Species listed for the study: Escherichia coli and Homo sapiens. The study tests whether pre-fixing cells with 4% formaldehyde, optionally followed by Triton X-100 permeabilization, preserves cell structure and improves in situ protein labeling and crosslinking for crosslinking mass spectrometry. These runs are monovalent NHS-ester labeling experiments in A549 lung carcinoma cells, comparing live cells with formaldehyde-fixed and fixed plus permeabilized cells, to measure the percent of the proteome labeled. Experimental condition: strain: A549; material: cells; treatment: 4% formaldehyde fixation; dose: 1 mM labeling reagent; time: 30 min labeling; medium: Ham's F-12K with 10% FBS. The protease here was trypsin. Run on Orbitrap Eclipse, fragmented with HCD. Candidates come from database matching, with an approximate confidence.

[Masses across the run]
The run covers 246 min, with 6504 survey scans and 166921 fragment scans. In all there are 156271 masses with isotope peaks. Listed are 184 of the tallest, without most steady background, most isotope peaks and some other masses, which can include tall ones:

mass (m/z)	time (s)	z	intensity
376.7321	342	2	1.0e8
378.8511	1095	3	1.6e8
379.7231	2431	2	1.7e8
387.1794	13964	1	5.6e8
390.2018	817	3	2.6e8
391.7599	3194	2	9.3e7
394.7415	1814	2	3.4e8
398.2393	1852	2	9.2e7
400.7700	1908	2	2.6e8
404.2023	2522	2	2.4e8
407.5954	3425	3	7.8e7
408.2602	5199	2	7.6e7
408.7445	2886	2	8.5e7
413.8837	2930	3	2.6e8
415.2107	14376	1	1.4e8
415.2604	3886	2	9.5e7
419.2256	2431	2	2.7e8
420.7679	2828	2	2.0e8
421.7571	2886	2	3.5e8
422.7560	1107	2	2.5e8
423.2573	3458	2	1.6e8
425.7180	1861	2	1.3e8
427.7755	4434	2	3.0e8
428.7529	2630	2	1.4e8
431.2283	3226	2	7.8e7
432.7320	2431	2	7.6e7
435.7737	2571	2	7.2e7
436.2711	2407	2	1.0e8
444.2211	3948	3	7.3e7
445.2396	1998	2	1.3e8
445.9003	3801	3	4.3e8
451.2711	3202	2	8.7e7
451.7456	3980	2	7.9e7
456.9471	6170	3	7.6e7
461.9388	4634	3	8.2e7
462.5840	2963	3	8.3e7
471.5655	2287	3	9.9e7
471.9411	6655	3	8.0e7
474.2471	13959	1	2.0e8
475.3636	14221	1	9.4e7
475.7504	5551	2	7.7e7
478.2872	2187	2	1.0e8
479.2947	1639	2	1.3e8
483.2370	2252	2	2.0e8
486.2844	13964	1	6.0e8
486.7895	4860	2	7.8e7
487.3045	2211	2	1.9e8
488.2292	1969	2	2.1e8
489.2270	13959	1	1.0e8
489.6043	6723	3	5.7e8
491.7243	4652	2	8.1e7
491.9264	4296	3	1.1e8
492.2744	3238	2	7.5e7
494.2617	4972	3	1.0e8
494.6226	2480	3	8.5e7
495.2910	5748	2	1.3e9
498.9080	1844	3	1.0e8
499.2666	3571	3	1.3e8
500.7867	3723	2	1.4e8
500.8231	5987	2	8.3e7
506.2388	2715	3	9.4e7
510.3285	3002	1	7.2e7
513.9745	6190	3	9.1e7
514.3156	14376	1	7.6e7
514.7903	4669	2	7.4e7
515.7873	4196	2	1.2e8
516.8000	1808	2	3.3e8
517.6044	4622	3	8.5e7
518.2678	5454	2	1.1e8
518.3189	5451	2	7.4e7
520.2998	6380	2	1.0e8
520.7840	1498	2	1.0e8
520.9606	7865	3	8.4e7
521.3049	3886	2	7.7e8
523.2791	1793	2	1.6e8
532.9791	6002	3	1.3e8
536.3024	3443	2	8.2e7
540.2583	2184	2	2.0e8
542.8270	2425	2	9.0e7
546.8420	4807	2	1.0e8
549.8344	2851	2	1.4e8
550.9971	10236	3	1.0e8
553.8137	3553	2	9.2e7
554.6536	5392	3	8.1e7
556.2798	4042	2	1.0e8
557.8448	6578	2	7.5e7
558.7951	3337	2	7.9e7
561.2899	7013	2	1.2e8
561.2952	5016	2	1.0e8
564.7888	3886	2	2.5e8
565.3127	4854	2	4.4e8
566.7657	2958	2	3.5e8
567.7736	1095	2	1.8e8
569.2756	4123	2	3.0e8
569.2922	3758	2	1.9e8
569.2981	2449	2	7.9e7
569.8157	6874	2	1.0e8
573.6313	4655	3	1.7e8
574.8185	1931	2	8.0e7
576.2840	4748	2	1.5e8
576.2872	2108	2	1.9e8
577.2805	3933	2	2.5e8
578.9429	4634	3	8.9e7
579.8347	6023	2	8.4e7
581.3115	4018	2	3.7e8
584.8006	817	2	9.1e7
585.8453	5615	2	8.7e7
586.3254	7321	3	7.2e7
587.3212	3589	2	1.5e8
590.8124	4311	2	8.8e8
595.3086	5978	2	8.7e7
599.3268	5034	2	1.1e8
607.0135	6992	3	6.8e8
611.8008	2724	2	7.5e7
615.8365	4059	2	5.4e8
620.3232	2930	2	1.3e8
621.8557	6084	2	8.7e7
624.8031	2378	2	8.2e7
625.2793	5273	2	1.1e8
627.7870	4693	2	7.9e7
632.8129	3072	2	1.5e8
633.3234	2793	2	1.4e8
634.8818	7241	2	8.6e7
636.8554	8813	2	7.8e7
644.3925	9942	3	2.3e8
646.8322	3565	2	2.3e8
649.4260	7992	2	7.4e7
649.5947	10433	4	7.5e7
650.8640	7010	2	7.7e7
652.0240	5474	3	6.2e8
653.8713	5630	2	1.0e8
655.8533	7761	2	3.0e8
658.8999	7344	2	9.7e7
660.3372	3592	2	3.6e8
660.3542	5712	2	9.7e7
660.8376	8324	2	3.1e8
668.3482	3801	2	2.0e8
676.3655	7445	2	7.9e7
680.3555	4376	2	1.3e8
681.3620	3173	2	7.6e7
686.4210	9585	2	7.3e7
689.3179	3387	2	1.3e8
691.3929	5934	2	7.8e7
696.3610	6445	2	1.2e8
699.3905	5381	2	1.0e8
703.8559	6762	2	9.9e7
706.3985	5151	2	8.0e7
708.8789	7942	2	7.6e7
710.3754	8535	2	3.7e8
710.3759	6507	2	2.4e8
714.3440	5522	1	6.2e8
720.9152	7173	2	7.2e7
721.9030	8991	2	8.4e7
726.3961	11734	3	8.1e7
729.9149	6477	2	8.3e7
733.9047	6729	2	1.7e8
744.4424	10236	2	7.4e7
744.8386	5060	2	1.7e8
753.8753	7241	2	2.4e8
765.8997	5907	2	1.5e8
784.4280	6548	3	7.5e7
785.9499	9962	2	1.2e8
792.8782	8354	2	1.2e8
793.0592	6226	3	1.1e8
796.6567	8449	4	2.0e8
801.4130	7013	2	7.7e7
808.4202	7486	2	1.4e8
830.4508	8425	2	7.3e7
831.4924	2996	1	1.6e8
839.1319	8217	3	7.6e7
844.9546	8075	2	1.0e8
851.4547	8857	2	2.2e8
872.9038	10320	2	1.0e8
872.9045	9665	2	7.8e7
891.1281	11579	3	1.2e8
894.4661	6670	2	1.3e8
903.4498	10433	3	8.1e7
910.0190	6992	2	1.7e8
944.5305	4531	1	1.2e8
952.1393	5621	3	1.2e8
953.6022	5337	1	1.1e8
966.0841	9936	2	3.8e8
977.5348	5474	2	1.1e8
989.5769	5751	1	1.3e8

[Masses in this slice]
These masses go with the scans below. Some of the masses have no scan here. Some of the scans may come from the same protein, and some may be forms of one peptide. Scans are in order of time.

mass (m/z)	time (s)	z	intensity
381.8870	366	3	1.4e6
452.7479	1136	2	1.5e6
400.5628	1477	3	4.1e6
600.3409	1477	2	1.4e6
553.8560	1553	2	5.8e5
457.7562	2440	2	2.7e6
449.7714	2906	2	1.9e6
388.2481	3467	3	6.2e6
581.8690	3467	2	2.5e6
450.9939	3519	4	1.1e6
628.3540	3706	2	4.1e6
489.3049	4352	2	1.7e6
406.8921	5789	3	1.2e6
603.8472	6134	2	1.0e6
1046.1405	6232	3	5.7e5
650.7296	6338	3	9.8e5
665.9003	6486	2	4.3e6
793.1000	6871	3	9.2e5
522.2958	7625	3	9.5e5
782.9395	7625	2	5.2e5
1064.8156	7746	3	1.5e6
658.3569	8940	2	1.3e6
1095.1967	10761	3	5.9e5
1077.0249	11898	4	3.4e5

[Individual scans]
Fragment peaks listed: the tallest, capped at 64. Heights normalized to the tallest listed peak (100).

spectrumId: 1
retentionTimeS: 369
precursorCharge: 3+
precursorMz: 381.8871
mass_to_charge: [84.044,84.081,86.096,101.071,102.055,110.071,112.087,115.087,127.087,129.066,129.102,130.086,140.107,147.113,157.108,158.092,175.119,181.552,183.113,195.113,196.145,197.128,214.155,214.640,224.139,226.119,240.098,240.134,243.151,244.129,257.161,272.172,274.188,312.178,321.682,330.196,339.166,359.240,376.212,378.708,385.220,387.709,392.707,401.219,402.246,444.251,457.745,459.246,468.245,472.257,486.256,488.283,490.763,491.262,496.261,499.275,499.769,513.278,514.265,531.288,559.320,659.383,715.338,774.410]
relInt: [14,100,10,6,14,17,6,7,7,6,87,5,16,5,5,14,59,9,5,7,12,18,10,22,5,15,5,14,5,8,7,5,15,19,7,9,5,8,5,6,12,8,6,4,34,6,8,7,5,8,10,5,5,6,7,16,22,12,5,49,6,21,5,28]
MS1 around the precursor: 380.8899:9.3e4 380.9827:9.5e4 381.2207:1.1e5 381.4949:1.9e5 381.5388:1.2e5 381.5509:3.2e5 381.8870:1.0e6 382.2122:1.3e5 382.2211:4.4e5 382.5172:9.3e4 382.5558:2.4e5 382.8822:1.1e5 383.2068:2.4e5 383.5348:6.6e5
Interpretation: KQLDKEQVR
Reliability: high
Other candidates: n/a
What each peak is:
* 84.044 = E-H2O immonium
* 84.081 = K-NH3 immonium
* 86.096 = L/I immonium
* 101.071 = Q immonium
* 102.055 = E immonium
* 112.087 = R-NH3 immonium
* 157.108 = y(1)-H2O
* 158.092 = y(1)-NH3
* 175.119 = y(1)
* 240.134 = b(2)-NH3
* 244.129 = int(DK)
* 257.161 = b(2)
* 274.188 = y(2)
* 321.682 = y(5)-NH3 2+
* 330.196 = y(5) 2+
* 376.212 = parent-NH3 3+
* 378.708 = y(6)-H2O 2+
* 385.220 = y(3)-NH3
* 387.709 = y(6) 2+
* 402.246 = y(3)
* 444.251 = y(7) 2+
* 468.245 = b(4)-NH3
* 486.256 = int(LDKE)
* 499.275 = y(8)-H2O 2+
* 499.769 = y(8)-NH3 2+
* 513.278 = y(4)-H2O
* 514.265 = y(4)-NH3
* 531.288 = y(4)
* 659.383 = y(5)
* 774.410 = y(6)

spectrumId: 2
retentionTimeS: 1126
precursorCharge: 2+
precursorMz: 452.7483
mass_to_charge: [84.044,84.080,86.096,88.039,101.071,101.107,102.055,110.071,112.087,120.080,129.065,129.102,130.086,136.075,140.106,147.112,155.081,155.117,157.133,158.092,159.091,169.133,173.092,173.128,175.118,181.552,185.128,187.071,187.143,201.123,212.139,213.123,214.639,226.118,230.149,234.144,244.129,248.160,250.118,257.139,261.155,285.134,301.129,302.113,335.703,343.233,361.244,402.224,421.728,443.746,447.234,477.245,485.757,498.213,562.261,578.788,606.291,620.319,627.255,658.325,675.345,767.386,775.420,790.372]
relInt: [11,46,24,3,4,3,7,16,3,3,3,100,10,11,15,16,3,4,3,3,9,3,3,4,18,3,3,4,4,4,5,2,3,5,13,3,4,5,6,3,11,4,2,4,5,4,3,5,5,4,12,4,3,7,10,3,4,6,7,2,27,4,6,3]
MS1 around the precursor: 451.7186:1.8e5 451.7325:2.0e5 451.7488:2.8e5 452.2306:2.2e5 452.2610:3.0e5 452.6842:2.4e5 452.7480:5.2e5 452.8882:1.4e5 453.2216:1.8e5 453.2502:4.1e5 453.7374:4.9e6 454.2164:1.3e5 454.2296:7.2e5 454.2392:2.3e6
Interpretation: TKIDWNK
Reliability: high
Other candidates: n/a
What each peak is:
* 84.080 = K-NH3 immonium
* 86.096 = L/I immonium
* 88.039 = D immonium
* 101.107 = K immonium
* 129.102 = y(1)-H2O
* 130.086 = y(1)-NH3
* 147.112 = y(1)
* 159.091 = W immonium
* 212.139 = b(2)-H2O
* 213.123 = b(2)-NH3
* 230.149 = b(2)
* 244.129 = y(2)-NH3
* 261.155 = y(2)
* 343.233 = b(3)
* 402.224 = y(6) 2+
* 443.746 = parent-H2O 2+
* 447.234 = y(3)
* 562.261 = y(4)
* 658.325 = y(5)-NH3
* 675.345 = y(5)

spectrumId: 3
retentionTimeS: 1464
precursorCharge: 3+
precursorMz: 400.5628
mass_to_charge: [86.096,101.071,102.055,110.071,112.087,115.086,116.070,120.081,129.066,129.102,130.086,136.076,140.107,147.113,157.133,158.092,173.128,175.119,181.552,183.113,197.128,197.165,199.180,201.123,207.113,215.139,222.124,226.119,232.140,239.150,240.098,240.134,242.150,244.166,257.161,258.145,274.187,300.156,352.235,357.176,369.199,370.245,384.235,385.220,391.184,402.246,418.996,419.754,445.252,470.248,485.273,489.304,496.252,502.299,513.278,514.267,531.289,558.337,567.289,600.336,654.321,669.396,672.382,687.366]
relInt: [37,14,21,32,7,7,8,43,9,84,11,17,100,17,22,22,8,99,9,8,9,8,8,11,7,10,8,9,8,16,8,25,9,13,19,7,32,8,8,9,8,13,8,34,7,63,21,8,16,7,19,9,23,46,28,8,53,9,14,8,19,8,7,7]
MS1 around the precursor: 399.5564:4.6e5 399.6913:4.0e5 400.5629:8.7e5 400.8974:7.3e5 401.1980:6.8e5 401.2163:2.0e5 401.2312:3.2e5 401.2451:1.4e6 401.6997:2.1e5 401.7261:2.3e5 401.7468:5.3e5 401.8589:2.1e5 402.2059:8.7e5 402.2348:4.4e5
Relative to scan 1, the neutral mass is about 56.03 Da heavier. The peaks in common include that scan's b(2), y(1), y(2), y(3) and y(4).
Interpretation: KQLDK[+56.0262]EQVR
Reliability: fairly high
Other candidates: n/a
What each peak is:
* 86.096 = L/I immonium
* 101.071 = Q immonium
* 102.055 = E immonium
* 112.087 = R-NH3 immonium
* 120.081 = b(2)-H2O 2+
* 158.092 = y(1)-NH3
* 175.119 = y(1)
* 239.150 = b(2)-H2O
* 240.134 = b(2)-NH3
* 242.150 = int(QL)
* 257.161 = b(2)
* 274.187 = y(2)
* 300.156 = int(DK[+56.0262])
* 352.235 = b(3)-H2O
* 357.176 = int(QLD)
* 370.245 = b(3)
* 384.235 = y(3)-H2O
* 385.220 = y(3)-NH3
* 402.246 = y(3)
* 485.273 = b(4)
* 513.278 = y(4)-H2O
* 514.267 = y(4)-NH3
* 531.289 = y(4)
* 669.396 = b(5)

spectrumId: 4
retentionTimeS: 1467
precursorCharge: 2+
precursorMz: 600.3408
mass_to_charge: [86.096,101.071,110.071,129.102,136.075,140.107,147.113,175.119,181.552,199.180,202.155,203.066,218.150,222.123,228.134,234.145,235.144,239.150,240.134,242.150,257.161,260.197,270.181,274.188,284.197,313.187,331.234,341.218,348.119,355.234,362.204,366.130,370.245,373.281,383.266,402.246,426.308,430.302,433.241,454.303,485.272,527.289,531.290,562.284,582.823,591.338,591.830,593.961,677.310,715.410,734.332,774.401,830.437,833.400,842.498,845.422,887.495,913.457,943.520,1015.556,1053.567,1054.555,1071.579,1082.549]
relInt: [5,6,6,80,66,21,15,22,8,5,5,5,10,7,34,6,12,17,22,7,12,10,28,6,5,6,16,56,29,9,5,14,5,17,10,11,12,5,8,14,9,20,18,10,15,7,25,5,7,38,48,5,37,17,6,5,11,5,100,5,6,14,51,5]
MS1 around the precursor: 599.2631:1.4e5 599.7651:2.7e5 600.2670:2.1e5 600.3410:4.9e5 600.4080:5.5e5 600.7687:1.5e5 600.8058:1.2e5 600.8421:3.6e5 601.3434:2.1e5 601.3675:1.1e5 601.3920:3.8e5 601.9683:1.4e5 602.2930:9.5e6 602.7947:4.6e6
The same neutral mass as scan 3, at another charge and at about the same time. Recurring here: scan 3's b(2), b(3), b(4), y(1), y(2), y(3) and y(4).
Interpretation: KQLDK[+56.0262]EQVR
Reliability: fairly high
Other candidates: n/a
What each peak is:
* 86.096 = L/I immonium
* 101.071 = Q immonium
* 175.119 = y(1)
* 239.150 = b(2)-H2O
* 240.134 = b(2)-NH3
* 257.161 = b(2)
* 274.188 = y(2)
* 370.245 = b(3)
* 402.246 = y(3)
* 485.272 = b(4)
* 527.289 = y(8)-H2O 2+
* 531.290 = y(4)
* 591.338 = parent-H2O 2+
* 591.830 = parent-NH3 2+
* 715.410 = y(5)
* 830.437 = y(6)
* 943.520 = y(7)
* 1053.567 = y(8)-H2O
* 1054.555 = y(8)-NH3
* 1071.579 = y(8)

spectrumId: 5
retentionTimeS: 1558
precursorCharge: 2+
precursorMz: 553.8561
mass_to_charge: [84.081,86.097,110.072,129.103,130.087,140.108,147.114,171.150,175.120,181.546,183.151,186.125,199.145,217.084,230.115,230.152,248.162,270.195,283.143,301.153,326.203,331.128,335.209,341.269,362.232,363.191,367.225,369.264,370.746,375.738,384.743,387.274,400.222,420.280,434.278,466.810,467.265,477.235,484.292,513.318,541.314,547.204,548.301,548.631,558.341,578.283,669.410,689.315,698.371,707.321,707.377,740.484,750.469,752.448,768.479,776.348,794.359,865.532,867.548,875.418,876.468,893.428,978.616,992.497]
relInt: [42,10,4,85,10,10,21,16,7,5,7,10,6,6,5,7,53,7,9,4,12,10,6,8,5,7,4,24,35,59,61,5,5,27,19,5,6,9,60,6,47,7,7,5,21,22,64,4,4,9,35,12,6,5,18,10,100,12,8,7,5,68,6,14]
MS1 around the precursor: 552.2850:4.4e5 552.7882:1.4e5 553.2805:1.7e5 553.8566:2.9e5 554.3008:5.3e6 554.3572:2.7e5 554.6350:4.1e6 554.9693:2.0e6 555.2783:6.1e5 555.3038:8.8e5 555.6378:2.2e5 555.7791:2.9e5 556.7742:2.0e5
Interpretation: not identified

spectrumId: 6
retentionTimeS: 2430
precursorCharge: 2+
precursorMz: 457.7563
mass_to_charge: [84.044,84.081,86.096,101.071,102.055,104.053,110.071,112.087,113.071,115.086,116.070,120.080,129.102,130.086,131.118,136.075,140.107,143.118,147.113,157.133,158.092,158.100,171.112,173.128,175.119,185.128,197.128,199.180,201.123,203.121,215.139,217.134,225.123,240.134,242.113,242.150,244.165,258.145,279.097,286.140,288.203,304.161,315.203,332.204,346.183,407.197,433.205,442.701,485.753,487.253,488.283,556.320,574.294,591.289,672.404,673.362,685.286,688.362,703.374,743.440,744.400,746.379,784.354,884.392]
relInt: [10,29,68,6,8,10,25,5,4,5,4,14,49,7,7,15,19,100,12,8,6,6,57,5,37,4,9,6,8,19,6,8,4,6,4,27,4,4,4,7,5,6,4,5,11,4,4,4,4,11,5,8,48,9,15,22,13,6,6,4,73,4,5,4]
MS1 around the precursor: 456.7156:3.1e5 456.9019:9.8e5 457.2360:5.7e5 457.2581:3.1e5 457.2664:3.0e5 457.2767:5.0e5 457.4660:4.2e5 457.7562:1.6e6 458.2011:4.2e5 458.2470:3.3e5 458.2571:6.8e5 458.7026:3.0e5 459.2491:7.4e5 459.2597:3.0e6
Interpretation: IQGQK[+56.0262]ER
Reliability: low
Other candidates: AVAVDLGNR (very low)
More than one sequence is compatible with the scan.
What each peak is, assuming the first:
* 84.044 = E-H2O immonium
* 86.096 = L/I immonium
* 101.071 = Q immonium
* 102.055 = E immonium
* 112.087 = R-NH3 immonium
* 158.092 = y(1)-NH3
* 175.119 = y(1)
* 225.123 = b(2)-NH3
* 242.150 = b(2)
* 304.161 = y(2)
* 488.283 = y(3)
* 673.362 = y(5)

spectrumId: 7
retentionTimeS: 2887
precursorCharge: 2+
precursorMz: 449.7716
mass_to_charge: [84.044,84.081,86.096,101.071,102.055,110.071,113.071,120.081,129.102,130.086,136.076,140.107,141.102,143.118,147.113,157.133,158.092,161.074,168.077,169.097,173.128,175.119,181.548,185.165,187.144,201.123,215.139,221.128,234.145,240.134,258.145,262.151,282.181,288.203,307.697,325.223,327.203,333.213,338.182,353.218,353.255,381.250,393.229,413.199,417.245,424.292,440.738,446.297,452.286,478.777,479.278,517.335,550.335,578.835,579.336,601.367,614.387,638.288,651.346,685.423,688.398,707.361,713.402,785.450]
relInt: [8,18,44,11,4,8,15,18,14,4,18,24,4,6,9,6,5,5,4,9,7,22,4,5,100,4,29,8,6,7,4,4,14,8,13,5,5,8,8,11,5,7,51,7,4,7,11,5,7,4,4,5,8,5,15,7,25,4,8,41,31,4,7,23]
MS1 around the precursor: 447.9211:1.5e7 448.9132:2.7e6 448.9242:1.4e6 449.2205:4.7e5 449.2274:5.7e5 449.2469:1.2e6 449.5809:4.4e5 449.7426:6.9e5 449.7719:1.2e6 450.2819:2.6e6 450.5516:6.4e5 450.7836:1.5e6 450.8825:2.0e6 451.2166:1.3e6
Interpretation: IPSK[+56.0262]ELR
Reliability: fairly high
Other candidates: n/a
What each peak is:
* 84.044 = E-H2O immonium
* 86.096 = L/I immonium
* 102.055 = E immonium
* 158.092 = y(1)-NH3
* 175.119 = y(1)
* 288.203 = y(2)
* 393.229 = y(6) 2+
* 417.245 = y(3)
* 601.367 = y(4)
* 688.398 = y(5)
* 785.450 = y(6)

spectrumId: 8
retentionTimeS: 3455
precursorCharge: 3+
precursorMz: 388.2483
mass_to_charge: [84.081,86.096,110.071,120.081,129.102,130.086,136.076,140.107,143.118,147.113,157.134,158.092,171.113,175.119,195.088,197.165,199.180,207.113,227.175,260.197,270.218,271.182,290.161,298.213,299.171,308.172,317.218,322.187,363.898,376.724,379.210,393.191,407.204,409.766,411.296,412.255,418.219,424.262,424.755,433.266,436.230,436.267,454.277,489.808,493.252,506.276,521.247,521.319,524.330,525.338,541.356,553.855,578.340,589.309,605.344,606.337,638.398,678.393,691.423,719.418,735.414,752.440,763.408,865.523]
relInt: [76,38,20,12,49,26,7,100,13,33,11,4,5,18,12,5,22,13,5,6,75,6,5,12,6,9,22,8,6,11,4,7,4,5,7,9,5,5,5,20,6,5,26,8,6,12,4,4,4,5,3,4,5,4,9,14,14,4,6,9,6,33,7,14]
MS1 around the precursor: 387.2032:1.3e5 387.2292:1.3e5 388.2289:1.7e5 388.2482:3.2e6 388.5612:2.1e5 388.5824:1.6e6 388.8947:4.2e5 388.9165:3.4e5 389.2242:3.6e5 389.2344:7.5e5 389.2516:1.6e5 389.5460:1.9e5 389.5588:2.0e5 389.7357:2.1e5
Interpretation: K[+56.0262]LLNK[+56.0262]HGIK
Reliability: fairly high
Other candidates: n/a
What each peak is:
* 84.081 = K-NH3 immonium
* 86.096 = L/I immonium
* 110.071 = H immonium
* 129.102 = y(1)-H2O
* 130.086 = y(1)-NH3
* 143.118 = int(GI-CO)
* 147.113 = y(1)
* 157.134 = a(1)
* 171.113 = int(GI)
* 195.088 = int(HG)
* 199.180 = int(LL-CO)
* 227.175 = int(LL)
* 260.197 = y(2)
* 270.218 = a(2)
* 298.213 = b(2)
* 299.171 = int(NK[+56.0262])
* 308.172 = int(HGI)
* 317.218 = y(3)
* 322.187 = int(K[+56.0262]H)
* 376.724 = y(6) 2+
* 379.210 = int(K[+56.0262]HG)
* 411.296 = b(3)
* 412.255 = int(LNK[+56.0262])
* 424.755 = y(7)-NH3 2+
* 433.266 = y(7) 2+
* 436.230 = int(NK[+56.0262]H)
* 436.267 = y(4)-H2O
* 454.277 = y(4)
* 489.808 = y(8) 2+
* 493.252 = int(NK[+56.0262]HG)
* 525.338 = b(4)
* 638.398 = y(5)
* 735.414 = y(6)-NH3
* 752.440 = y(6)
* 865.523 = y(7)

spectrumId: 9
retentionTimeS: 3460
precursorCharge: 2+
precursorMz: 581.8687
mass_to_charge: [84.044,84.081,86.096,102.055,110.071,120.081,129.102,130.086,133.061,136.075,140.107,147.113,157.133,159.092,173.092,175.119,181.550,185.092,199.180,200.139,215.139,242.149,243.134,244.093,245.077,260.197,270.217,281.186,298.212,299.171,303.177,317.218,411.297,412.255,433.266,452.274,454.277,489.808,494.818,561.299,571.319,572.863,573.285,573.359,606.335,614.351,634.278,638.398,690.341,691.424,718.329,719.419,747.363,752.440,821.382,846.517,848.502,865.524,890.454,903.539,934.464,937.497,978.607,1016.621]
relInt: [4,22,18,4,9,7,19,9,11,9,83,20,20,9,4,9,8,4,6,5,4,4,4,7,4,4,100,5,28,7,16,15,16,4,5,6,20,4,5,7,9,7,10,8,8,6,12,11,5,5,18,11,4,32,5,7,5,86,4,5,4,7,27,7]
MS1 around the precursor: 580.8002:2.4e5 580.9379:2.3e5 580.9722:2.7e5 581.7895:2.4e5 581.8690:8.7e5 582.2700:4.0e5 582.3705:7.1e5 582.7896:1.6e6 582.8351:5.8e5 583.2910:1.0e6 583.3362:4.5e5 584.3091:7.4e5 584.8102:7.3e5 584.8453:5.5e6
Same neutral mass as scan 8, at another charge and at about the same time. Recurring here: scan 8's y(2), y(3), y(4), y(5), y(6), y(7), y(7) 2+ and y(8) 2+.
Interpretation: K[+56.0262]LLNK[+56.0262]HGIK
Reliability: medium
Other candidates: [+56.0262]-KLLNK[+56.0262]HGIK (very low)
Too few site-determining ions to place the modification firmly.
What each peak is, assuming the first:
* 84.081 = K-NH3 immonium
* 86.096 = L/I immonium
* 110.071 = H immonium
* 129.102 = y(1)-H2O
* 130.086 = y(1)-NH3
* 147.113 = y(1)
* 157.133 = a(1)
* 260.197 = y(2)
* 270.217 = a(2)
* 281.186 = b(2)-NH3
* 298.212 = b(2)
* 299.171 = int(NK[+56.0262])
* 317.218 = y(3)
* 411.297 = b(3)
* 412.255 = int(LNK[+56.0262])
* 433.266 = y(7) 2+
* 452.274 = b(7) 2+
* 454.277 = y(4)
* 489.808 = y(8) 2+
* 572.863 = parent-H2O 2+
* 573.359 = parent-NH3 2+
* 638.398 = y(5)
* 752.440 = y(6)
* 846.517 = b(6)
* 848.502 = y(7)-NH3
* 865.524 = y(7)
* 903.539 = b(7)
* 978.607 = y(8)
* 1016.621 = b(8)

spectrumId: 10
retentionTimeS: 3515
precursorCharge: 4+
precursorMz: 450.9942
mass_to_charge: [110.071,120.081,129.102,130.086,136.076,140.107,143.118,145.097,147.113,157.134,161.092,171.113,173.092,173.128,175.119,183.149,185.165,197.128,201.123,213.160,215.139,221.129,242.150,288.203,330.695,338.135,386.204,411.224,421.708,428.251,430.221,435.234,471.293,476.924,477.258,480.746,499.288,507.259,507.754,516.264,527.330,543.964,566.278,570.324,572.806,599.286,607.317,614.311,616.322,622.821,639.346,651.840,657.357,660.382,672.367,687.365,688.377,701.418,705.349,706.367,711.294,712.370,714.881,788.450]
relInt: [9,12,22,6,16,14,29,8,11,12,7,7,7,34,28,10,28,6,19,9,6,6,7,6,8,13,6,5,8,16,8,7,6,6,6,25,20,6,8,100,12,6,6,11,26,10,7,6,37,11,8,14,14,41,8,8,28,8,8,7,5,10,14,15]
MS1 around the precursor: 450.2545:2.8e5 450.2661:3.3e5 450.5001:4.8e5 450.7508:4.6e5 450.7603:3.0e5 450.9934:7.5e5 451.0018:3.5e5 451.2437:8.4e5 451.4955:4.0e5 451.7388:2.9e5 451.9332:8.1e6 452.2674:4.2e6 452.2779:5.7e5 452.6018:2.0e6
Interpretation: KGEIAASIATHMRPYR
Reliability: high
Other candidates: n/a
What each peak is:
* 110.071 = H immonium
* 136.076 = Y immonium
* 145.097 = int(AT-CO)
* 173.092 = int(AT)
* 173.128 = int(SI-CO)
* 175.119 = y(1)
* 201.123 = int(SI)
* 421.708 = y(6)-NH3 2+
* 428.251 = b(4)
* 430.221 = y(6) 2+
* 435.234 = y(3)
* 471.293 = a(5)
* 480.746 = y(7) 2+
* 499.288 = b(5)
* 507.259 = y(8)-H2O 2+
* 507.754 = y(8)-NH3 2+
* 516.264 = y(8) 2+
* 570.324 = b(6)
* 572.806 = y(9) 2+
* 607.317 = y(10)-H2O 2+
* 616.322 = y(10) 2+
* 639.346 = b(7)-H2O
* 651.840 = y(11) 2+
* 657.357 = b(7)
* 687.365 = y(12) 2+
* 705.349 = y(5)-NH3

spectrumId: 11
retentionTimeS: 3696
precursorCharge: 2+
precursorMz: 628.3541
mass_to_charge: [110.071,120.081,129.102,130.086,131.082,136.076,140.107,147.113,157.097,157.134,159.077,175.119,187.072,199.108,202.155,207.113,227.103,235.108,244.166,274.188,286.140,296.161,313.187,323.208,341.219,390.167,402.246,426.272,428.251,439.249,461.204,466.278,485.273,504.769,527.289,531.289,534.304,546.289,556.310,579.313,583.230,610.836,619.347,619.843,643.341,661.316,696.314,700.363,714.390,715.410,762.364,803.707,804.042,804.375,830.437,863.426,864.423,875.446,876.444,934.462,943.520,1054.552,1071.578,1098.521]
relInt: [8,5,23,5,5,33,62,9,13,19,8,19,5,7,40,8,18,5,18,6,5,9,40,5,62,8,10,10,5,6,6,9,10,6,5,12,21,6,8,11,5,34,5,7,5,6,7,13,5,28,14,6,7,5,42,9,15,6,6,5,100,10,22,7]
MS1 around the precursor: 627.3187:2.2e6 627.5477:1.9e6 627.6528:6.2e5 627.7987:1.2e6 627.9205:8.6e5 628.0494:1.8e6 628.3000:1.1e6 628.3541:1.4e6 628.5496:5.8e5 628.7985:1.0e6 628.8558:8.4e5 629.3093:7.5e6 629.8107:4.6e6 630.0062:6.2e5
Compared with scan 4, the neutral mass is about 56.03 Da heavier. Recurring here: scan 4's y(1), y(2), y(3), y(4), y(5), y(6), y(7) and y(8). Shifted by that mass: that scan's b(2) to 313.187, b(3) to 426.272.
Interpretation: K[+56.0262]QLDK[+56.0262]EQVR
Reliability: fairly high
Other candidates: n/a
What each peak is:
* 157.134 = a(1)
* 175.119 = y(1)
* 274.188 = y(2)
* 296.161 = b(2)-NH3
* 313.187 = b(2)
* 402.246 = y(3)
* 426.272 = b(3)
* 527.289 = y(8)-H2O 2+
* 531.289 = y(4)
* 619.347 = parent-H2O 2+
* 619.843 = parent-NH3 2+
* 715.410 = y(5)
* 830.437 = y(6)
* 943.520 = y(7)
* 1054.552 = y(8)-NH3
* 1071.578 = y(8)

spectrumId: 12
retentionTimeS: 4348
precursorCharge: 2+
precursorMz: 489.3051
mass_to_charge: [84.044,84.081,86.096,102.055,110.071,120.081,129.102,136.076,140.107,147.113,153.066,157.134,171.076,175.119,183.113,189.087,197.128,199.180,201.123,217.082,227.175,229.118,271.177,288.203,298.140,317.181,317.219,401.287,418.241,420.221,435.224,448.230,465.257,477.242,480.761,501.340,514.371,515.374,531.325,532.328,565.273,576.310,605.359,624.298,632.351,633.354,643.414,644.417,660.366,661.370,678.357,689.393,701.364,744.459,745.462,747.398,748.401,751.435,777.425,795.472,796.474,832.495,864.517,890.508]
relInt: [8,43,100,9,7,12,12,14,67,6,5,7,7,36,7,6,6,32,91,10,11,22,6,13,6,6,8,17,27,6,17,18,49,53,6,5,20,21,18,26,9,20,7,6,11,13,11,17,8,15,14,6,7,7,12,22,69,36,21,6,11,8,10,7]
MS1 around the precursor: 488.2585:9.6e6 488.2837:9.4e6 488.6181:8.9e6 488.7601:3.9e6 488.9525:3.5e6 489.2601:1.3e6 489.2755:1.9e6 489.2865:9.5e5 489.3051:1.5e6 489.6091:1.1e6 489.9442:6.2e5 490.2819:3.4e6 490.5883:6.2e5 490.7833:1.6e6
Interpretation: ILSYK[+56.0262]IGK
Reliability: medium
Other candidates: n/a
What each peak is:
* 84.081 = K-NH3 immonium
* 86.096 = L/I immonium
* 129.102 = y(1)-H2O
* 136.076 = Y immonium
* 147.113 = y(1)
* 199.180 = a(2)
* 227.175 = b(2)
* 317.219 = y(3)
* 501.340 = y(4)
* 751.435 = y(6)
* 864.517 = y(7)

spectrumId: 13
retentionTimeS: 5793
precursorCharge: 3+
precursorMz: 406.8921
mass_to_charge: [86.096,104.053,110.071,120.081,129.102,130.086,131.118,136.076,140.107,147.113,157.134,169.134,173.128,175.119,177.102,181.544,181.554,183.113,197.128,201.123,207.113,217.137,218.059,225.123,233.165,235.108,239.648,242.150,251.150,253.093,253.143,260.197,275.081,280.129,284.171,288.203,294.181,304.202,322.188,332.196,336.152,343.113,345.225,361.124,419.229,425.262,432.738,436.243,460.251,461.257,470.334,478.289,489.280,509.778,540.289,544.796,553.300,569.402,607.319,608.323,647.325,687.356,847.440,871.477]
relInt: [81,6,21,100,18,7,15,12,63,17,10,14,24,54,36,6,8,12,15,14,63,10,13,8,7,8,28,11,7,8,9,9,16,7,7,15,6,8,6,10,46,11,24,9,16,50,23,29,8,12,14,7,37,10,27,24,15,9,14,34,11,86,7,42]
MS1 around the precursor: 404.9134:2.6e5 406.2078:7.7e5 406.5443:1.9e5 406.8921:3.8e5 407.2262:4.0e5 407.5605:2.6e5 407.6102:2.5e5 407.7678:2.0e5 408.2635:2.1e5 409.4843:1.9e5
Interpretation: ISFK[+56.0262]FDHLR
Reliability: fairly high
Other candidates: n/a
What each peak is:
* 86.096 = L/I immonium
* 110.071 = H immonium
* 120.081 = F immonium
* 173.128 = a(2)
* 175.119 = y(1)
* 183.113 = b(2)-H2O
* 201.123 = b(2)
* 207.113 = int(SF-CO)
* 235.108 = int(SF)
* 251.150 = int(HL)
* 253.093 = int(DH)
* 288.203 = y(2)
* 304.202 = int(FK[+56.0262]-CO)
* 332.196 = int(FK[+56.0262])
* 419.229 = int(SFK[+56.0262])
* 425.262 = y(3)
* 436.243 = y(6) 2+
* 509.778 = y(7) 2+
* 540.289 = y(4)
* 687.356 = y(5)
* 871.477 = y(6)

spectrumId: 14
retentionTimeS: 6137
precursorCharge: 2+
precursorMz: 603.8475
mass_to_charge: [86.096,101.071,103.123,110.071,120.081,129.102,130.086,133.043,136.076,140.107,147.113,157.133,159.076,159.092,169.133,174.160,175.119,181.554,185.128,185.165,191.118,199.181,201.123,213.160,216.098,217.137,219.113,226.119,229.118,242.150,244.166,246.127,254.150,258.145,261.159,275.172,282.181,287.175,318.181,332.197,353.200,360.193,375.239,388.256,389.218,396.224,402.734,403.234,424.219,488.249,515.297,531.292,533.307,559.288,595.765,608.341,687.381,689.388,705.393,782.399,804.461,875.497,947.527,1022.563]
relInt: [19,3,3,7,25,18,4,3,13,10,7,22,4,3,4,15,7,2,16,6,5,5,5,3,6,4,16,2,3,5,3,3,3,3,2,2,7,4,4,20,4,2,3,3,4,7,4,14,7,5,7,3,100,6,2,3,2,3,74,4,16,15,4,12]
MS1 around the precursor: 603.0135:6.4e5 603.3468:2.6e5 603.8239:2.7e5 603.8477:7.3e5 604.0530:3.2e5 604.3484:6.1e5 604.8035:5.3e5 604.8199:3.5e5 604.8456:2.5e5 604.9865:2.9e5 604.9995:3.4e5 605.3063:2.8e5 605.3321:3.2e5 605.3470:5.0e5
Interpretation: ALFAVPK[+56.0262]NYK
Reliability: fairly high
Other candidates: n/a
What each peak is:
* 86.096 = L/I immonium
* 120.081 = F immonium
* 129.102 = y(1)-H2O
* 130.086 = y(1)-NH3
* 136.076 = Y immonium
* 147.113 = y(1)
* 157.133 = a(2)
* 185.128 = b(2)
* 191.118 = int(FA-CO)
* 219.113 = int(FA)
* 261.159 = int(LF)
* 282.181 = int(PK[+56.0262])
* 318.181 = int(FAV)
* 332.197 = b(3)
* 353.200 = y(5) 2+
* 375.239 = a(4)
* 396.224 = int(PK[+56.0262]N)
* 402.734 = y(6) 2+
* 403.234 = b(4)
* 424.219 = y(3)
* 559.288 = int(PK[+56.0262]NY)
* 608.341 = y(4)
* 705.393 = y(5)
* 804.461 = y(6)
* 875.497 = y(7)
* 1022.563 = y(8)

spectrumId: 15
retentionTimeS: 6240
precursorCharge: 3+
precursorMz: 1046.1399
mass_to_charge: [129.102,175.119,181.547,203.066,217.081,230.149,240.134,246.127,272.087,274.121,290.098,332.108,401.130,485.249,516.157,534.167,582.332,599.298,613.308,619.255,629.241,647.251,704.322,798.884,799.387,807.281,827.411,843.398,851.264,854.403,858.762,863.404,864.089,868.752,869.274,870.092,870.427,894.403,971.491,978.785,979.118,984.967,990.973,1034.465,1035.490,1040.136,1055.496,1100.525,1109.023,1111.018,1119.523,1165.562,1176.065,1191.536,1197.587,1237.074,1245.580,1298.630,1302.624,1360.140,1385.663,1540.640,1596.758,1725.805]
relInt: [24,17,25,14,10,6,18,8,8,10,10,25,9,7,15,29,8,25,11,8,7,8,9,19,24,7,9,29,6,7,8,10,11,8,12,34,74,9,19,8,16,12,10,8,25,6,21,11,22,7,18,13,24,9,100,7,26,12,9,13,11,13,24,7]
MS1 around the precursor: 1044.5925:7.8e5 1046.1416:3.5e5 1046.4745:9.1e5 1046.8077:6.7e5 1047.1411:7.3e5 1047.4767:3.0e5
Interpretation: SDSEDIC[+57.0215]LFTKDEPNSTPEKTEQFYR
Reliability: high
Other candidates: n/a
What each peak is:
* 175.119 = y(1)
* 203.066 = b(2)
* 217.081 = int(SE)
* 230.149 = int(TK)
* 246.127 = int(IC[+57.0215]-CO)
* 272.087 = b(3)-H2O
* 274.121 = int(IC[+57.0215])
* 290.098 = b(3)
* 332.108 = int(DSE)
* 401.130 = b(4)-H2O
* 485.249 = y(3)
* 516.157 = b(5)-H2O
* 534.167 = b(5)
* 599.298 = y(9) 2+
* 613.308 = y(4)
* 619.255 = a(6)
* 629.241 = b(6)-H2O
* 647.251 = b(6)
* 798.884 = y(13) 2+
* 799.387 = y(13) 2+ iso1
* 807.281 = b(7)
* 843.398 = y(6)
* 854.403 = y(14)-H2O 2+
* 863.404 = y(14) 2+
* 971.491 = y(7)
* 978.785 = y(24) 3+
* 979.118 = y(24) 3+ iso1
* 984.967 = y(16) 2+
* 1035.490 = y(17) 2+
* 1040.136 = parent-H2O 3+
* 1100.525 = y(8)
* 1109.023 = y(18) 2+
* 1165.562 = y(19) 2+
* 1197.587 = y(9)
* 1237.074 = y(20)-NH3 2+
* 1245.580 = y(20) 2+
* 1298.630 = y(10)
* 1385.663 = y(11)
* 1540.640 = b(13)
* 1596.758 = y(13)
* 1725.805 = y(14)

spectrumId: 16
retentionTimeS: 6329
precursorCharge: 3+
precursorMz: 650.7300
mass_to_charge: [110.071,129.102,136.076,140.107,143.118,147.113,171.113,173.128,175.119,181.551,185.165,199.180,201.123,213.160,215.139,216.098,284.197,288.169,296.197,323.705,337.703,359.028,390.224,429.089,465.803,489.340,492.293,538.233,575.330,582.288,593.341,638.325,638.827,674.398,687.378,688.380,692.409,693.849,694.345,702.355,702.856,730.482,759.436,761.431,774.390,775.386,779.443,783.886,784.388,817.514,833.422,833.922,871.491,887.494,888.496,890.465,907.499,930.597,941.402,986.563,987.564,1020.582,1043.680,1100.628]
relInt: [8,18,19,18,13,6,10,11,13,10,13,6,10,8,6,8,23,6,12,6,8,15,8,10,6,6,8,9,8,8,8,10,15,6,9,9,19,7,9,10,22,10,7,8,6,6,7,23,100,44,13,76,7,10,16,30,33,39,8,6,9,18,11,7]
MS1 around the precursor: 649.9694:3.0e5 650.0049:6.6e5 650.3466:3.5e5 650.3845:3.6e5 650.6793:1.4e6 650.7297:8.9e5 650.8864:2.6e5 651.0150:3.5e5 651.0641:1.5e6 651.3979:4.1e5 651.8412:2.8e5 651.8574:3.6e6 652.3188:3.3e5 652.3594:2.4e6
Interpretation: HGIK[+56.0262]TVSQIISLQTLKK
Reliability: fairly high
Other candidates: n/a
What each peak is:
* 110.071 = H immonium
* 129.102 = y(1)-H2O
* 147.113 = y(1)
* 288.169 = b(5)-H2O 2+
* 337.703 = b(6)-H2O 2+
* 390.224 = b(7) 2+
* 465.803 = y(8) 2+
* 489.340 = y(4)
* 492.293 = b(4)
* 575.330 = b(5)-H2O
* 593.341 = b(5)
* 674.398 = b(6)-H2O
* 692.409 = b(6)
* 730.482 = y(6)
* 761.431 = b(7)-H2O
* 779.443 = b(7)
* 817.514 = y(7)
* 890.465 = b(8)-NH3
* 907.499 = b(8)
* 930.597 = y(8)
* 1020.582 = b(9)
* 1043.680 = y(9)

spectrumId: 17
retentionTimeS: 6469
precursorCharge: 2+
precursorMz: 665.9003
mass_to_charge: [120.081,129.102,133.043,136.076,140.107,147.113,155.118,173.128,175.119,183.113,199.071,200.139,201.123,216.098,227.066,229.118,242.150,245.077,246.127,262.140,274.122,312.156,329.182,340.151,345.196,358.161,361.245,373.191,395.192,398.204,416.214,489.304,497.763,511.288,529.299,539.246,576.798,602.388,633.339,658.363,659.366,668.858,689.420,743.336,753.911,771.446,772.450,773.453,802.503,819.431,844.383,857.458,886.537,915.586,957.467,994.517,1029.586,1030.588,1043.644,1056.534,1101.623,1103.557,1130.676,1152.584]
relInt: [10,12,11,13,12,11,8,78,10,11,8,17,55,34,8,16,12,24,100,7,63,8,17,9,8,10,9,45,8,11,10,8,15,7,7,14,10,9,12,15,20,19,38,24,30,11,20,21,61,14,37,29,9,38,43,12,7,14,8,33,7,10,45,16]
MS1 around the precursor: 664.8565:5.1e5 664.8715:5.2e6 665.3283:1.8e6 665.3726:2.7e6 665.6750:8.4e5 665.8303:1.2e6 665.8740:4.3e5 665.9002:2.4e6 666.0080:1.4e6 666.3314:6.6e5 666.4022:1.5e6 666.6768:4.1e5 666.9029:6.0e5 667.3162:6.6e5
Interpretation: TVSQIISLQTLK
Reliability: high
Other candidates: n/a
What each peak is:
* 129.102 = y(1)-H2O
* 147.113 = y(1)
* 173.128 = a(2)
* 183.113 = b(2)-H2O
* 201.123 = b(2)
* 329.182 = int(SQI)
* 361.245 = y(3)
* 398.204 = b(4)-H2O
* 416.214 = b(4)
* 489.304 = y(4)
* 511.288 = b(5)-H2O
* 529.299 = b(5)
* 602.388 = y(5)
* 689.420 = y(6)
* 802.503 = y(7)
* 915.586 = y(8)
* 1043.644 = y(9)
* 1130.676 = y(10)
Further peaks fit a co-eluting peptide: C[+57.0215]LVLTGFGGYDK, charge 2, m/z 665.33; its peaks: y(2) 262.140, b(2) 274.122, b(3) 373.191, y(5) 539.246, y(7) 743.336, y(8) 844.383, y(9) 957.467, y(10) 1056.534

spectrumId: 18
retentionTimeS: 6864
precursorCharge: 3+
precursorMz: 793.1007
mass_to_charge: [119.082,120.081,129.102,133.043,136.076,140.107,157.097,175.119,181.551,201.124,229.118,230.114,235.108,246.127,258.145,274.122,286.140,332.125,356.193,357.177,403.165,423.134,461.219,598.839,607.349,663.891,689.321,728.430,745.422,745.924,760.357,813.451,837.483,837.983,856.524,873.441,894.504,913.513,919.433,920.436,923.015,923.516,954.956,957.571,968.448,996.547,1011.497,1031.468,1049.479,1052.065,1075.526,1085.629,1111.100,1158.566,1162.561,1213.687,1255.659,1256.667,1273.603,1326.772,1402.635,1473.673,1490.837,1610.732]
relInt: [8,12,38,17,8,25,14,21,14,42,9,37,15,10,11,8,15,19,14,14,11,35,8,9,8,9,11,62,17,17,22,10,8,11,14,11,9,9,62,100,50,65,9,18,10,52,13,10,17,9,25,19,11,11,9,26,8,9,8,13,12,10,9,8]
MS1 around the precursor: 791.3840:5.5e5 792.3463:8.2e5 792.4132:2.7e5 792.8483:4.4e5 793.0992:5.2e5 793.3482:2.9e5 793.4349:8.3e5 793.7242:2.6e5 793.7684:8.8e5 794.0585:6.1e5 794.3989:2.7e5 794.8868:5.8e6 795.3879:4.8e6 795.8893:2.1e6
Interpretation: GVTQFGNK[+56.0262]YIQQTKPLTLER
Reliability: fairly high
Other candidates: n/a
What each peak is:
* 120.081 = F immonium
* 129.102 = a(2)
* 136.076 = Y immonium
* 157.097 = b(2)
* 175.119 = y(1)
* 258.145 = b(3)
* 356.193 = int(GNK[+56.0262])
* 598.839 = y(10)-NH3 2+
* 607.349 = y(10) 2+
* 663.891 = y(11) 2+
* 728.430 = y(6)
* 745.422 = y(12) 2+
* 745.924 = y(12) 2+ iso1
* 837.483 = y(13) 2+
* 837.983 = y(13) 2+ iso1
* 856.524 = y(7)
* 894.504 = y(14) 2+
* 923.015 = y(15) 2+
* 923.516 = y(15) 2+ iso1
* 957.571 = y(8)
* 996.547 = y(16) 2+
* 1052.065 = y(17)-NH3 2+
* 1085.629 = y(9)
* 1111.100 = y(18) 2+
* 1213.687 = y(10)
* 1326.772 = y(11)

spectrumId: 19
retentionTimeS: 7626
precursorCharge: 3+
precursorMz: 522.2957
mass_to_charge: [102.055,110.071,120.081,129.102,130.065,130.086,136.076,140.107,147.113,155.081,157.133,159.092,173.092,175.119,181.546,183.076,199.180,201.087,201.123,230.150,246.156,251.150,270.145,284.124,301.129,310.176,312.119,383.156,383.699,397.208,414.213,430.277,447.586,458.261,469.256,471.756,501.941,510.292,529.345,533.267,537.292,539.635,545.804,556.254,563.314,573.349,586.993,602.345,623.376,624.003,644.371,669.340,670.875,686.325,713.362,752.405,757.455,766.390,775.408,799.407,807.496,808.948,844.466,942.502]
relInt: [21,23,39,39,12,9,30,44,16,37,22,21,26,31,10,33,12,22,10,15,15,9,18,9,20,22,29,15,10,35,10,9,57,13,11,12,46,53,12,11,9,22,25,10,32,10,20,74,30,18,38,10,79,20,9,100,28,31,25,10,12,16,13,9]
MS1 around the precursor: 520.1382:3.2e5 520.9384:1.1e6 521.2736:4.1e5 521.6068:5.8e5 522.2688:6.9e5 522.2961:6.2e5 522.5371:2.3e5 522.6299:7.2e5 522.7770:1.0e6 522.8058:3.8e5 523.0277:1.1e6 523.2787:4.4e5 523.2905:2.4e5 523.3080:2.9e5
Interpretation: TKIDWNK[+56.0262]ILSYK
Reliability: fairly high
Other candidates: n/a
What each peak is:
* 129.102 = y(1)-H2O
* 130.086 = y(1)-NH3
* 136.076 = Y immonium
* 147.113 = y(1)
* 159.092 = W immonium
* 230.150 = b(2)
* 310.176 = y(2)
* 397.208 = y(3)
* 458.261 = b(4)
* 471.756 = b(7) 2+
* 510.292 = y(4)
* 545.804 = y(8)-NH3 2+
* 623.376 = y(5)
* 807.496 = y(6)
* 942.502 = b(7)

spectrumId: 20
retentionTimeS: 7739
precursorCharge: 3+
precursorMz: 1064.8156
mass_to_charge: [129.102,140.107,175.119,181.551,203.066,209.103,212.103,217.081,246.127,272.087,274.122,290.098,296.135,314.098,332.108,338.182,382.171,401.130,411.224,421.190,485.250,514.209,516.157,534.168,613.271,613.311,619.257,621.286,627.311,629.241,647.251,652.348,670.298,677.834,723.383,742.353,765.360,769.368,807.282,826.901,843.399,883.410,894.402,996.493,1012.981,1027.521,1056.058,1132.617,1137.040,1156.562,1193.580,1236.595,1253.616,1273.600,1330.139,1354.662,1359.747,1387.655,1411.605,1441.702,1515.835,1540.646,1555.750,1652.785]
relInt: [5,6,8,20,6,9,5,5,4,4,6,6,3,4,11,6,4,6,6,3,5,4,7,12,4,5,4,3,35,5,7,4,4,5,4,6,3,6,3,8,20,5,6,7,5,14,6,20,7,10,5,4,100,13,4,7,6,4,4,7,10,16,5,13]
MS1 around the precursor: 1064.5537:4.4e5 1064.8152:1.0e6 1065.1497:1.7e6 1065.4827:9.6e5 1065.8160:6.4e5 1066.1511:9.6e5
Compared with scan 15, this peptide measures about 56.03 Da heavier. Shared peaks include that scan's b(5), b(6), b(7), b(13), y(1), y(3), y(4) and y(6). Moved by the same mass, divided by the ion's charge: that scan's y(7) to 1027.521, y(8) to 1156.562, y(9) to 1253.616, y(9) 2+ to 627.311, y(10) to 1354.662.
Interpretation: SDSEDIC[+57.0215]LFTKDEPNSTPEK[+56.0262]TEQFYR
Reliability: fairly high
Other candidates: n/a
What each peak is:
* 175.119 = y(1)
* 203.066 = b(2)
* 212.103 = int(PN)
* 217.081 = int(SE)
* 246.127 = int(IC[+57.0215]-CO)
* 272.087 = b(3)-H2O
* 274.122 = int(IC[+57.0215])
* 290.098 = b(3)
* 314.098 = int(DSE-H2O)
* 332.108 = int(DSE)
* 338.182 = y(2)
* 401.130 = b(4)-H2O
* 411.224 = int(PEK[+56.0262])
* 421.190 = int(C[+57.0215]LF)
* 485.250 = y(3)
* 516.157 = b(5)-H2O
* 534.168 = b(5)
* 613.311 = y(4)
* 619.257 = a(6)
* 627.311 = y(9) 2+
* 629.241 = b(6)-H2O
* 647.251 = b(6)
* 677.834 = y(10) 2+
* 742.353 = y(5)
* 769.368 = y(12)-H2O 2+
* 807.282 = b(7)
* 826.901 = y(13) 2+
* 843.399 = y(6)
* 1012.981 = y(16) 2+
* 1027.521 = y(7)
* 1137.040 = y(18) 2+
* 1156.562 = y(8)
* 1193.580 = y(19) 2+
* 1236.595 = y(9)-NH3
* 1253.616 = y(9)
* 1273.600 = y(20) 2+
* 1330.139 = y(21) 2+
* 1354.662 = y(10)
* 1387.655 = y(22) 2+
* 1411.605 = b(12)
* 1441.702 = y(11)
* 1540.646 = b(13)
* 1555.750 = y(12)
* 1652.785 = y(13)

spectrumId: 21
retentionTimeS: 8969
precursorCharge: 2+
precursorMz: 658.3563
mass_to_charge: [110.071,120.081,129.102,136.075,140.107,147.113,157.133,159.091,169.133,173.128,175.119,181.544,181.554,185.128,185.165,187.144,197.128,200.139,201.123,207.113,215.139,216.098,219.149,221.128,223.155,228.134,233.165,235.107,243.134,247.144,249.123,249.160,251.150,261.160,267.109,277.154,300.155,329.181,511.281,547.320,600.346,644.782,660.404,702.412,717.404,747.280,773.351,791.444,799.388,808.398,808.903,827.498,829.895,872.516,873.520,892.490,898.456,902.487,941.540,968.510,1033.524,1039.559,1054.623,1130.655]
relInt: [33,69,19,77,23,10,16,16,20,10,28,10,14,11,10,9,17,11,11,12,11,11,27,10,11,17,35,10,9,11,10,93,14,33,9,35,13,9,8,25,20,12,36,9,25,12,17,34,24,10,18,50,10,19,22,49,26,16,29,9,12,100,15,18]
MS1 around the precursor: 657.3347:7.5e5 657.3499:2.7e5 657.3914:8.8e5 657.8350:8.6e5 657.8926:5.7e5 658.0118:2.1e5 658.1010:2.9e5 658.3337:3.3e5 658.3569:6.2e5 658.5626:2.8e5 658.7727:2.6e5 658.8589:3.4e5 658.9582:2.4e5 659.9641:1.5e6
Interpretation: YIFTMLSTLAR
Reliability: high
Other candidates: n/a
What each peak is:
* 120.081 = F immonium
* 136.075 = Y immonium
* 175.119 = y(1)
* 249.160 = a(2)
* 277.154 = b(2)
* 511.281 = y(9)-H2O 2+
* 547.320 = y(5)
* 660.404 = y(6)
* 791.444 = y(7)
* 892.490 = y(8)
* 1039.559 = y(9)

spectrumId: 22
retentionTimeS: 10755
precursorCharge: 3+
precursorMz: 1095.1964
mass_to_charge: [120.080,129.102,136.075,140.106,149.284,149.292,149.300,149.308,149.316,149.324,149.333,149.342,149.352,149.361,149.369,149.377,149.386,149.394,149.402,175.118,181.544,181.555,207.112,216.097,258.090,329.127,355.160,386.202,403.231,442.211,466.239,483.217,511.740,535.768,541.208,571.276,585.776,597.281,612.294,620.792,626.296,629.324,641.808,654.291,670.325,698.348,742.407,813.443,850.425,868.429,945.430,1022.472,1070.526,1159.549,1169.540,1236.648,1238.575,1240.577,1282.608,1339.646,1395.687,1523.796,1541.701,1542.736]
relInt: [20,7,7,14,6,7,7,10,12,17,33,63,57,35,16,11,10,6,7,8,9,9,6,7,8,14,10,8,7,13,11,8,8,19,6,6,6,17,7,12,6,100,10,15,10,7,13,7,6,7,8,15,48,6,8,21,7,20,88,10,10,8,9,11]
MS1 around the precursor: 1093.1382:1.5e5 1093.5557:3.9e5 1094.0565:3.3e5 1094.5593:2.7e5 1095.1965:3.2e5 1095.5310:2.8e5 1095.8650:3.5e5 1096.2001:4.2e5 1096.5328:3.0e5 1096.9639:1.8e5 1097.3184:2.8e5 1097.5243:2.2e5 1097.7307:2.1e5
Interpretation: SQIHMPGVGDFAVSDISFLPDPC[+57.0215]ALPEQQK
Reliability: high
Other candidates: n/a
What each peak is:
* 120.080 = F immonium
* 129.102 = y(1)-H2O
* 216.097 = b(2)
* 258.090 = int(PC[+57.0215])
* 329.127 = int(PC[+57.0215]A)
* 355.160 = int(PEQ)
* 386.202 = y(3)-NH3
* 403.231 = y(3)
* 442.211 = int(PC[+57.0215]AL)
* 466.239 = b(4)
* 483.217 = int(PEQQ)
* 511.740 = b(10) 2+
* 535.768 = y(9) 2+
* 541.208 = int(PDPC[+57.0215]A)
* 597.281 = b(5)
* 612.294 = y(5)-NH3
* 620.792 = b(12) 2+
* 629.324 = y(5)
* 641.808 = y(11) 2+
* 654.291 = int(PDPC[+57.0215]AL)
* 670.325 = b(13) 2+
* 698.348 = y(12) 2+
* 742.407 = y(6)
* 813.443 = y(7)
* 850.425 = b(8)
* 1022.472 = b(10)
* 1070.526 = y(9)
* 1169.540 = b(11)
* 1240.577 = b(12)
* 1282.608 = y(11)
* 1339.646 = b(13)
* 1395.687 = y(12)
* 1541.701 = b(15)

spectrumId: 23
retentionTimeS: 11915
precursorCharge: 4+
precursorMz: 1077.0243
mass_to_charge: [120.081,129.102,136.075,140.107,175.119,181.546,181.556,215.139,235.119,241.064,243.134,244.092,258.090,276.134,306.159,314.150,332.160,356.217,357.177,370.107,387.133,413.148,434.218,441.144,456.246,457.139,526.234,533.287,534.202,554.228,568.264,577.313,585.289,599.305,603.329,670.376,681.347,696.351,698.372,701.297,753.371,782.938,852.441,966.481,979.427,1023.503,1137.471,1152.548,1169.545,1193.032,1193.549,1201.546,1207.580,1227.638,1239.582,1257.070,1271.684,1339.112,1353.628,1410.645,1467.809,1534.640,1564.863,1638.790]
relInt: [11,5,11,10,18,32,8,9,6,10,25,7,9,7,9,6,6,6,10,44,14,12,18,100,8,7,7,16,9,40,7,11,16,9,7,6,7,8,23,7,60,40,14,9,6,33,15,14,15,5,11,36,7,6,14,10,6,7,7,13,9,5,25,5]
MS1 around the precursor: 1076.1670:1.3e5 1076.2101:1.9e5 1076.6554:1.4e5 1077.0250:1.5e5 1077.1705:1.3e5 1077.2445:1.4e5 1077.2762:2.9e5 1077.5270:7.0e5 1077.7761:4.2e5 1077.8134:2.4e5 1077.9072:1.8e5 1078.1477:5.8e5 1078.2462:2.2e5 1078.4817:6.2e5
Interpretation: IEIENVPC[+57.0215]EFVQNFDPHYPIILGGLGNSEGNVGYVQMR
Reliability: fairly high
Other candidates: n/a
What each peak is:
* 120.081 = F immonium
* 136.075 = Y immonium
* 175.119 = y(1)
* 215.139 = a(2)
* 243.134 = b(2)
* 306.159 = y(2)
* 356.217 = b(3)
* 357.177 = int(IEN)
* 387.133 = int(PC[+57.0215]E)
* 434.218 = y(3)
* 456.246 = int(IENV)
* 533.287 = y(4)
* 534.202 = int(PC[+57.0215]EF)
* 568.264 = y(10)-NH3 2+
* 599.305 = b(5)
* 670.376 = a(6)
* 681.347 = b(6)-NH3
* 696.351 = y(5)
* 698.372 = b(6)
* 753.371 = y(6)
* 852.441 = y(7)
* 966.481 = y(8)
* 1023.503 = y(9)
* 1152.548 = y(10)
* 1239.582 = y(11)
* 1353.628 = y(12)
* 1410.645 = y(13)

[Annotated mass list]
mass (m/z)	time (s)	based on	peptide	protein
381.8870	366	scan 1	KQLDKEQVR	RSL1D1
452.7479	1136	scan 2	TKIDWNK	CAPZA1 (or a close relative)
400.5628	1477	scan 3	KQLDK[+56.0262]EQVR	RSL1D1
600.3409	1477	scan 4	KQLDK[+56.0262]EQVR	RSL1D1
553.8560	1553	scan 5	unknown	-
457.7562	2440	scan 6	IQGQK[+56.0262]ER (only a guess)	BMS1, if the peptide is right
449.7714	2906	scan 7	IPSK[+56.0262]ELR	RSL1D1
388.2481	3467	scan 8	K[+56.0262]LLNK[+56.0262]HGIK	RSL1D1
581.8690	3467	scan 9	K[+56.0262]LLNK[+56.0262]HGIK (site uncertain)	RSL1D1
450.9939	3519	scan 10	KGEIAASIATHMRPYR	SCO1
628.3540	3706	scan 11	K[+56.0262]QLDK[+56.0262]EQVR	RSL1D1
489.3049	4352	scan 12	ILSYK[+56.0262]IGK (uncertain)	CAPZA1 (or a close relative), if the peptide is right
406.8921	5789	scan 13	ISFK[+56.0262]FDHLR	CAPZA1
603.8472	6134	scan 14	ALFAVPK[+56.0262]NYK	NUDT21
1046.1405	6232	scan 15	SDSEDIC[+57.0215]LFTKDEPNSTPEKTEQFYR	RSL1D1
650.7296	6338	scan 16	HGIK[+56.0262]TVSQIISLQTLKK	RSL1D1
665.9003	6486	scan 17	TVSQIISLQTLK	RSL1D1
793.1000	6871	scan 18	GVTQFGNK[+56.0262]YIQQTKPLTLER	NUDT21
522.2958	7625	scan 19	TKIDWNK[+56.0262]ILSYK	CAPZA1 (or a close relative)
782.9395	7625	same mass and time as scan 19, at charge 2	TKIDWNK[+56.0262]ILSYK	CAPZA1 (or a close relative)
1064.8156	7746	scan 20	SDSEDIC[+57.0215]LFTKDEPNSTPEK[+56.0262]TEQFYR	RSL1D1
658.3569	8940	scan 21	YIFTMLSTLAR	TOP2B
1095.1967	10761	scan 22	SQIHMPGVGDFAVSDISFLPDPC[+57.0215]ALPEQQK	BMS1
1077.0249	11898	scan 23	IEIENVPC[+57.0215]EFVQNFDPHYPIILGGLGNSEGNVGYVQMR	BMS1

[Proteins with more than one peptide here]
- Scans 1, 3, 4, 7, 8, 9, 11, 15, 16, 17 and 20: 6 peptides of Ribosomal L1 domain-containing protein 1 (RSL1D1, O76021). These scans cover residues 29-37, 73-79 and 90-137 of its 490 residues.
- Scans 2, 13 and 19: 3 peptides of F-actin-capping protein subunit alpha-1 (CAPZA1, P52907). These scans cover residues 94-102 and 267-278 of its 286 residues. 2 of the peptides could also come from a close relative. Scan 12 may belong here too.
- Scans 14 and 18: 2 peptides of Cleavage and polyadenylation specificity factor subunit 5 (NUDT21, O43809). These scans cover residues 16-35 and 183-192 of its 227 residues.
- Scans 22 and 23: 2 peptides of Ribosome biogenesis protein BMS1 homolog (BMS1, Q14692). These scans cover residues 295-324 and 888-925 of its 1282 residues. Scan 6 may belong here too.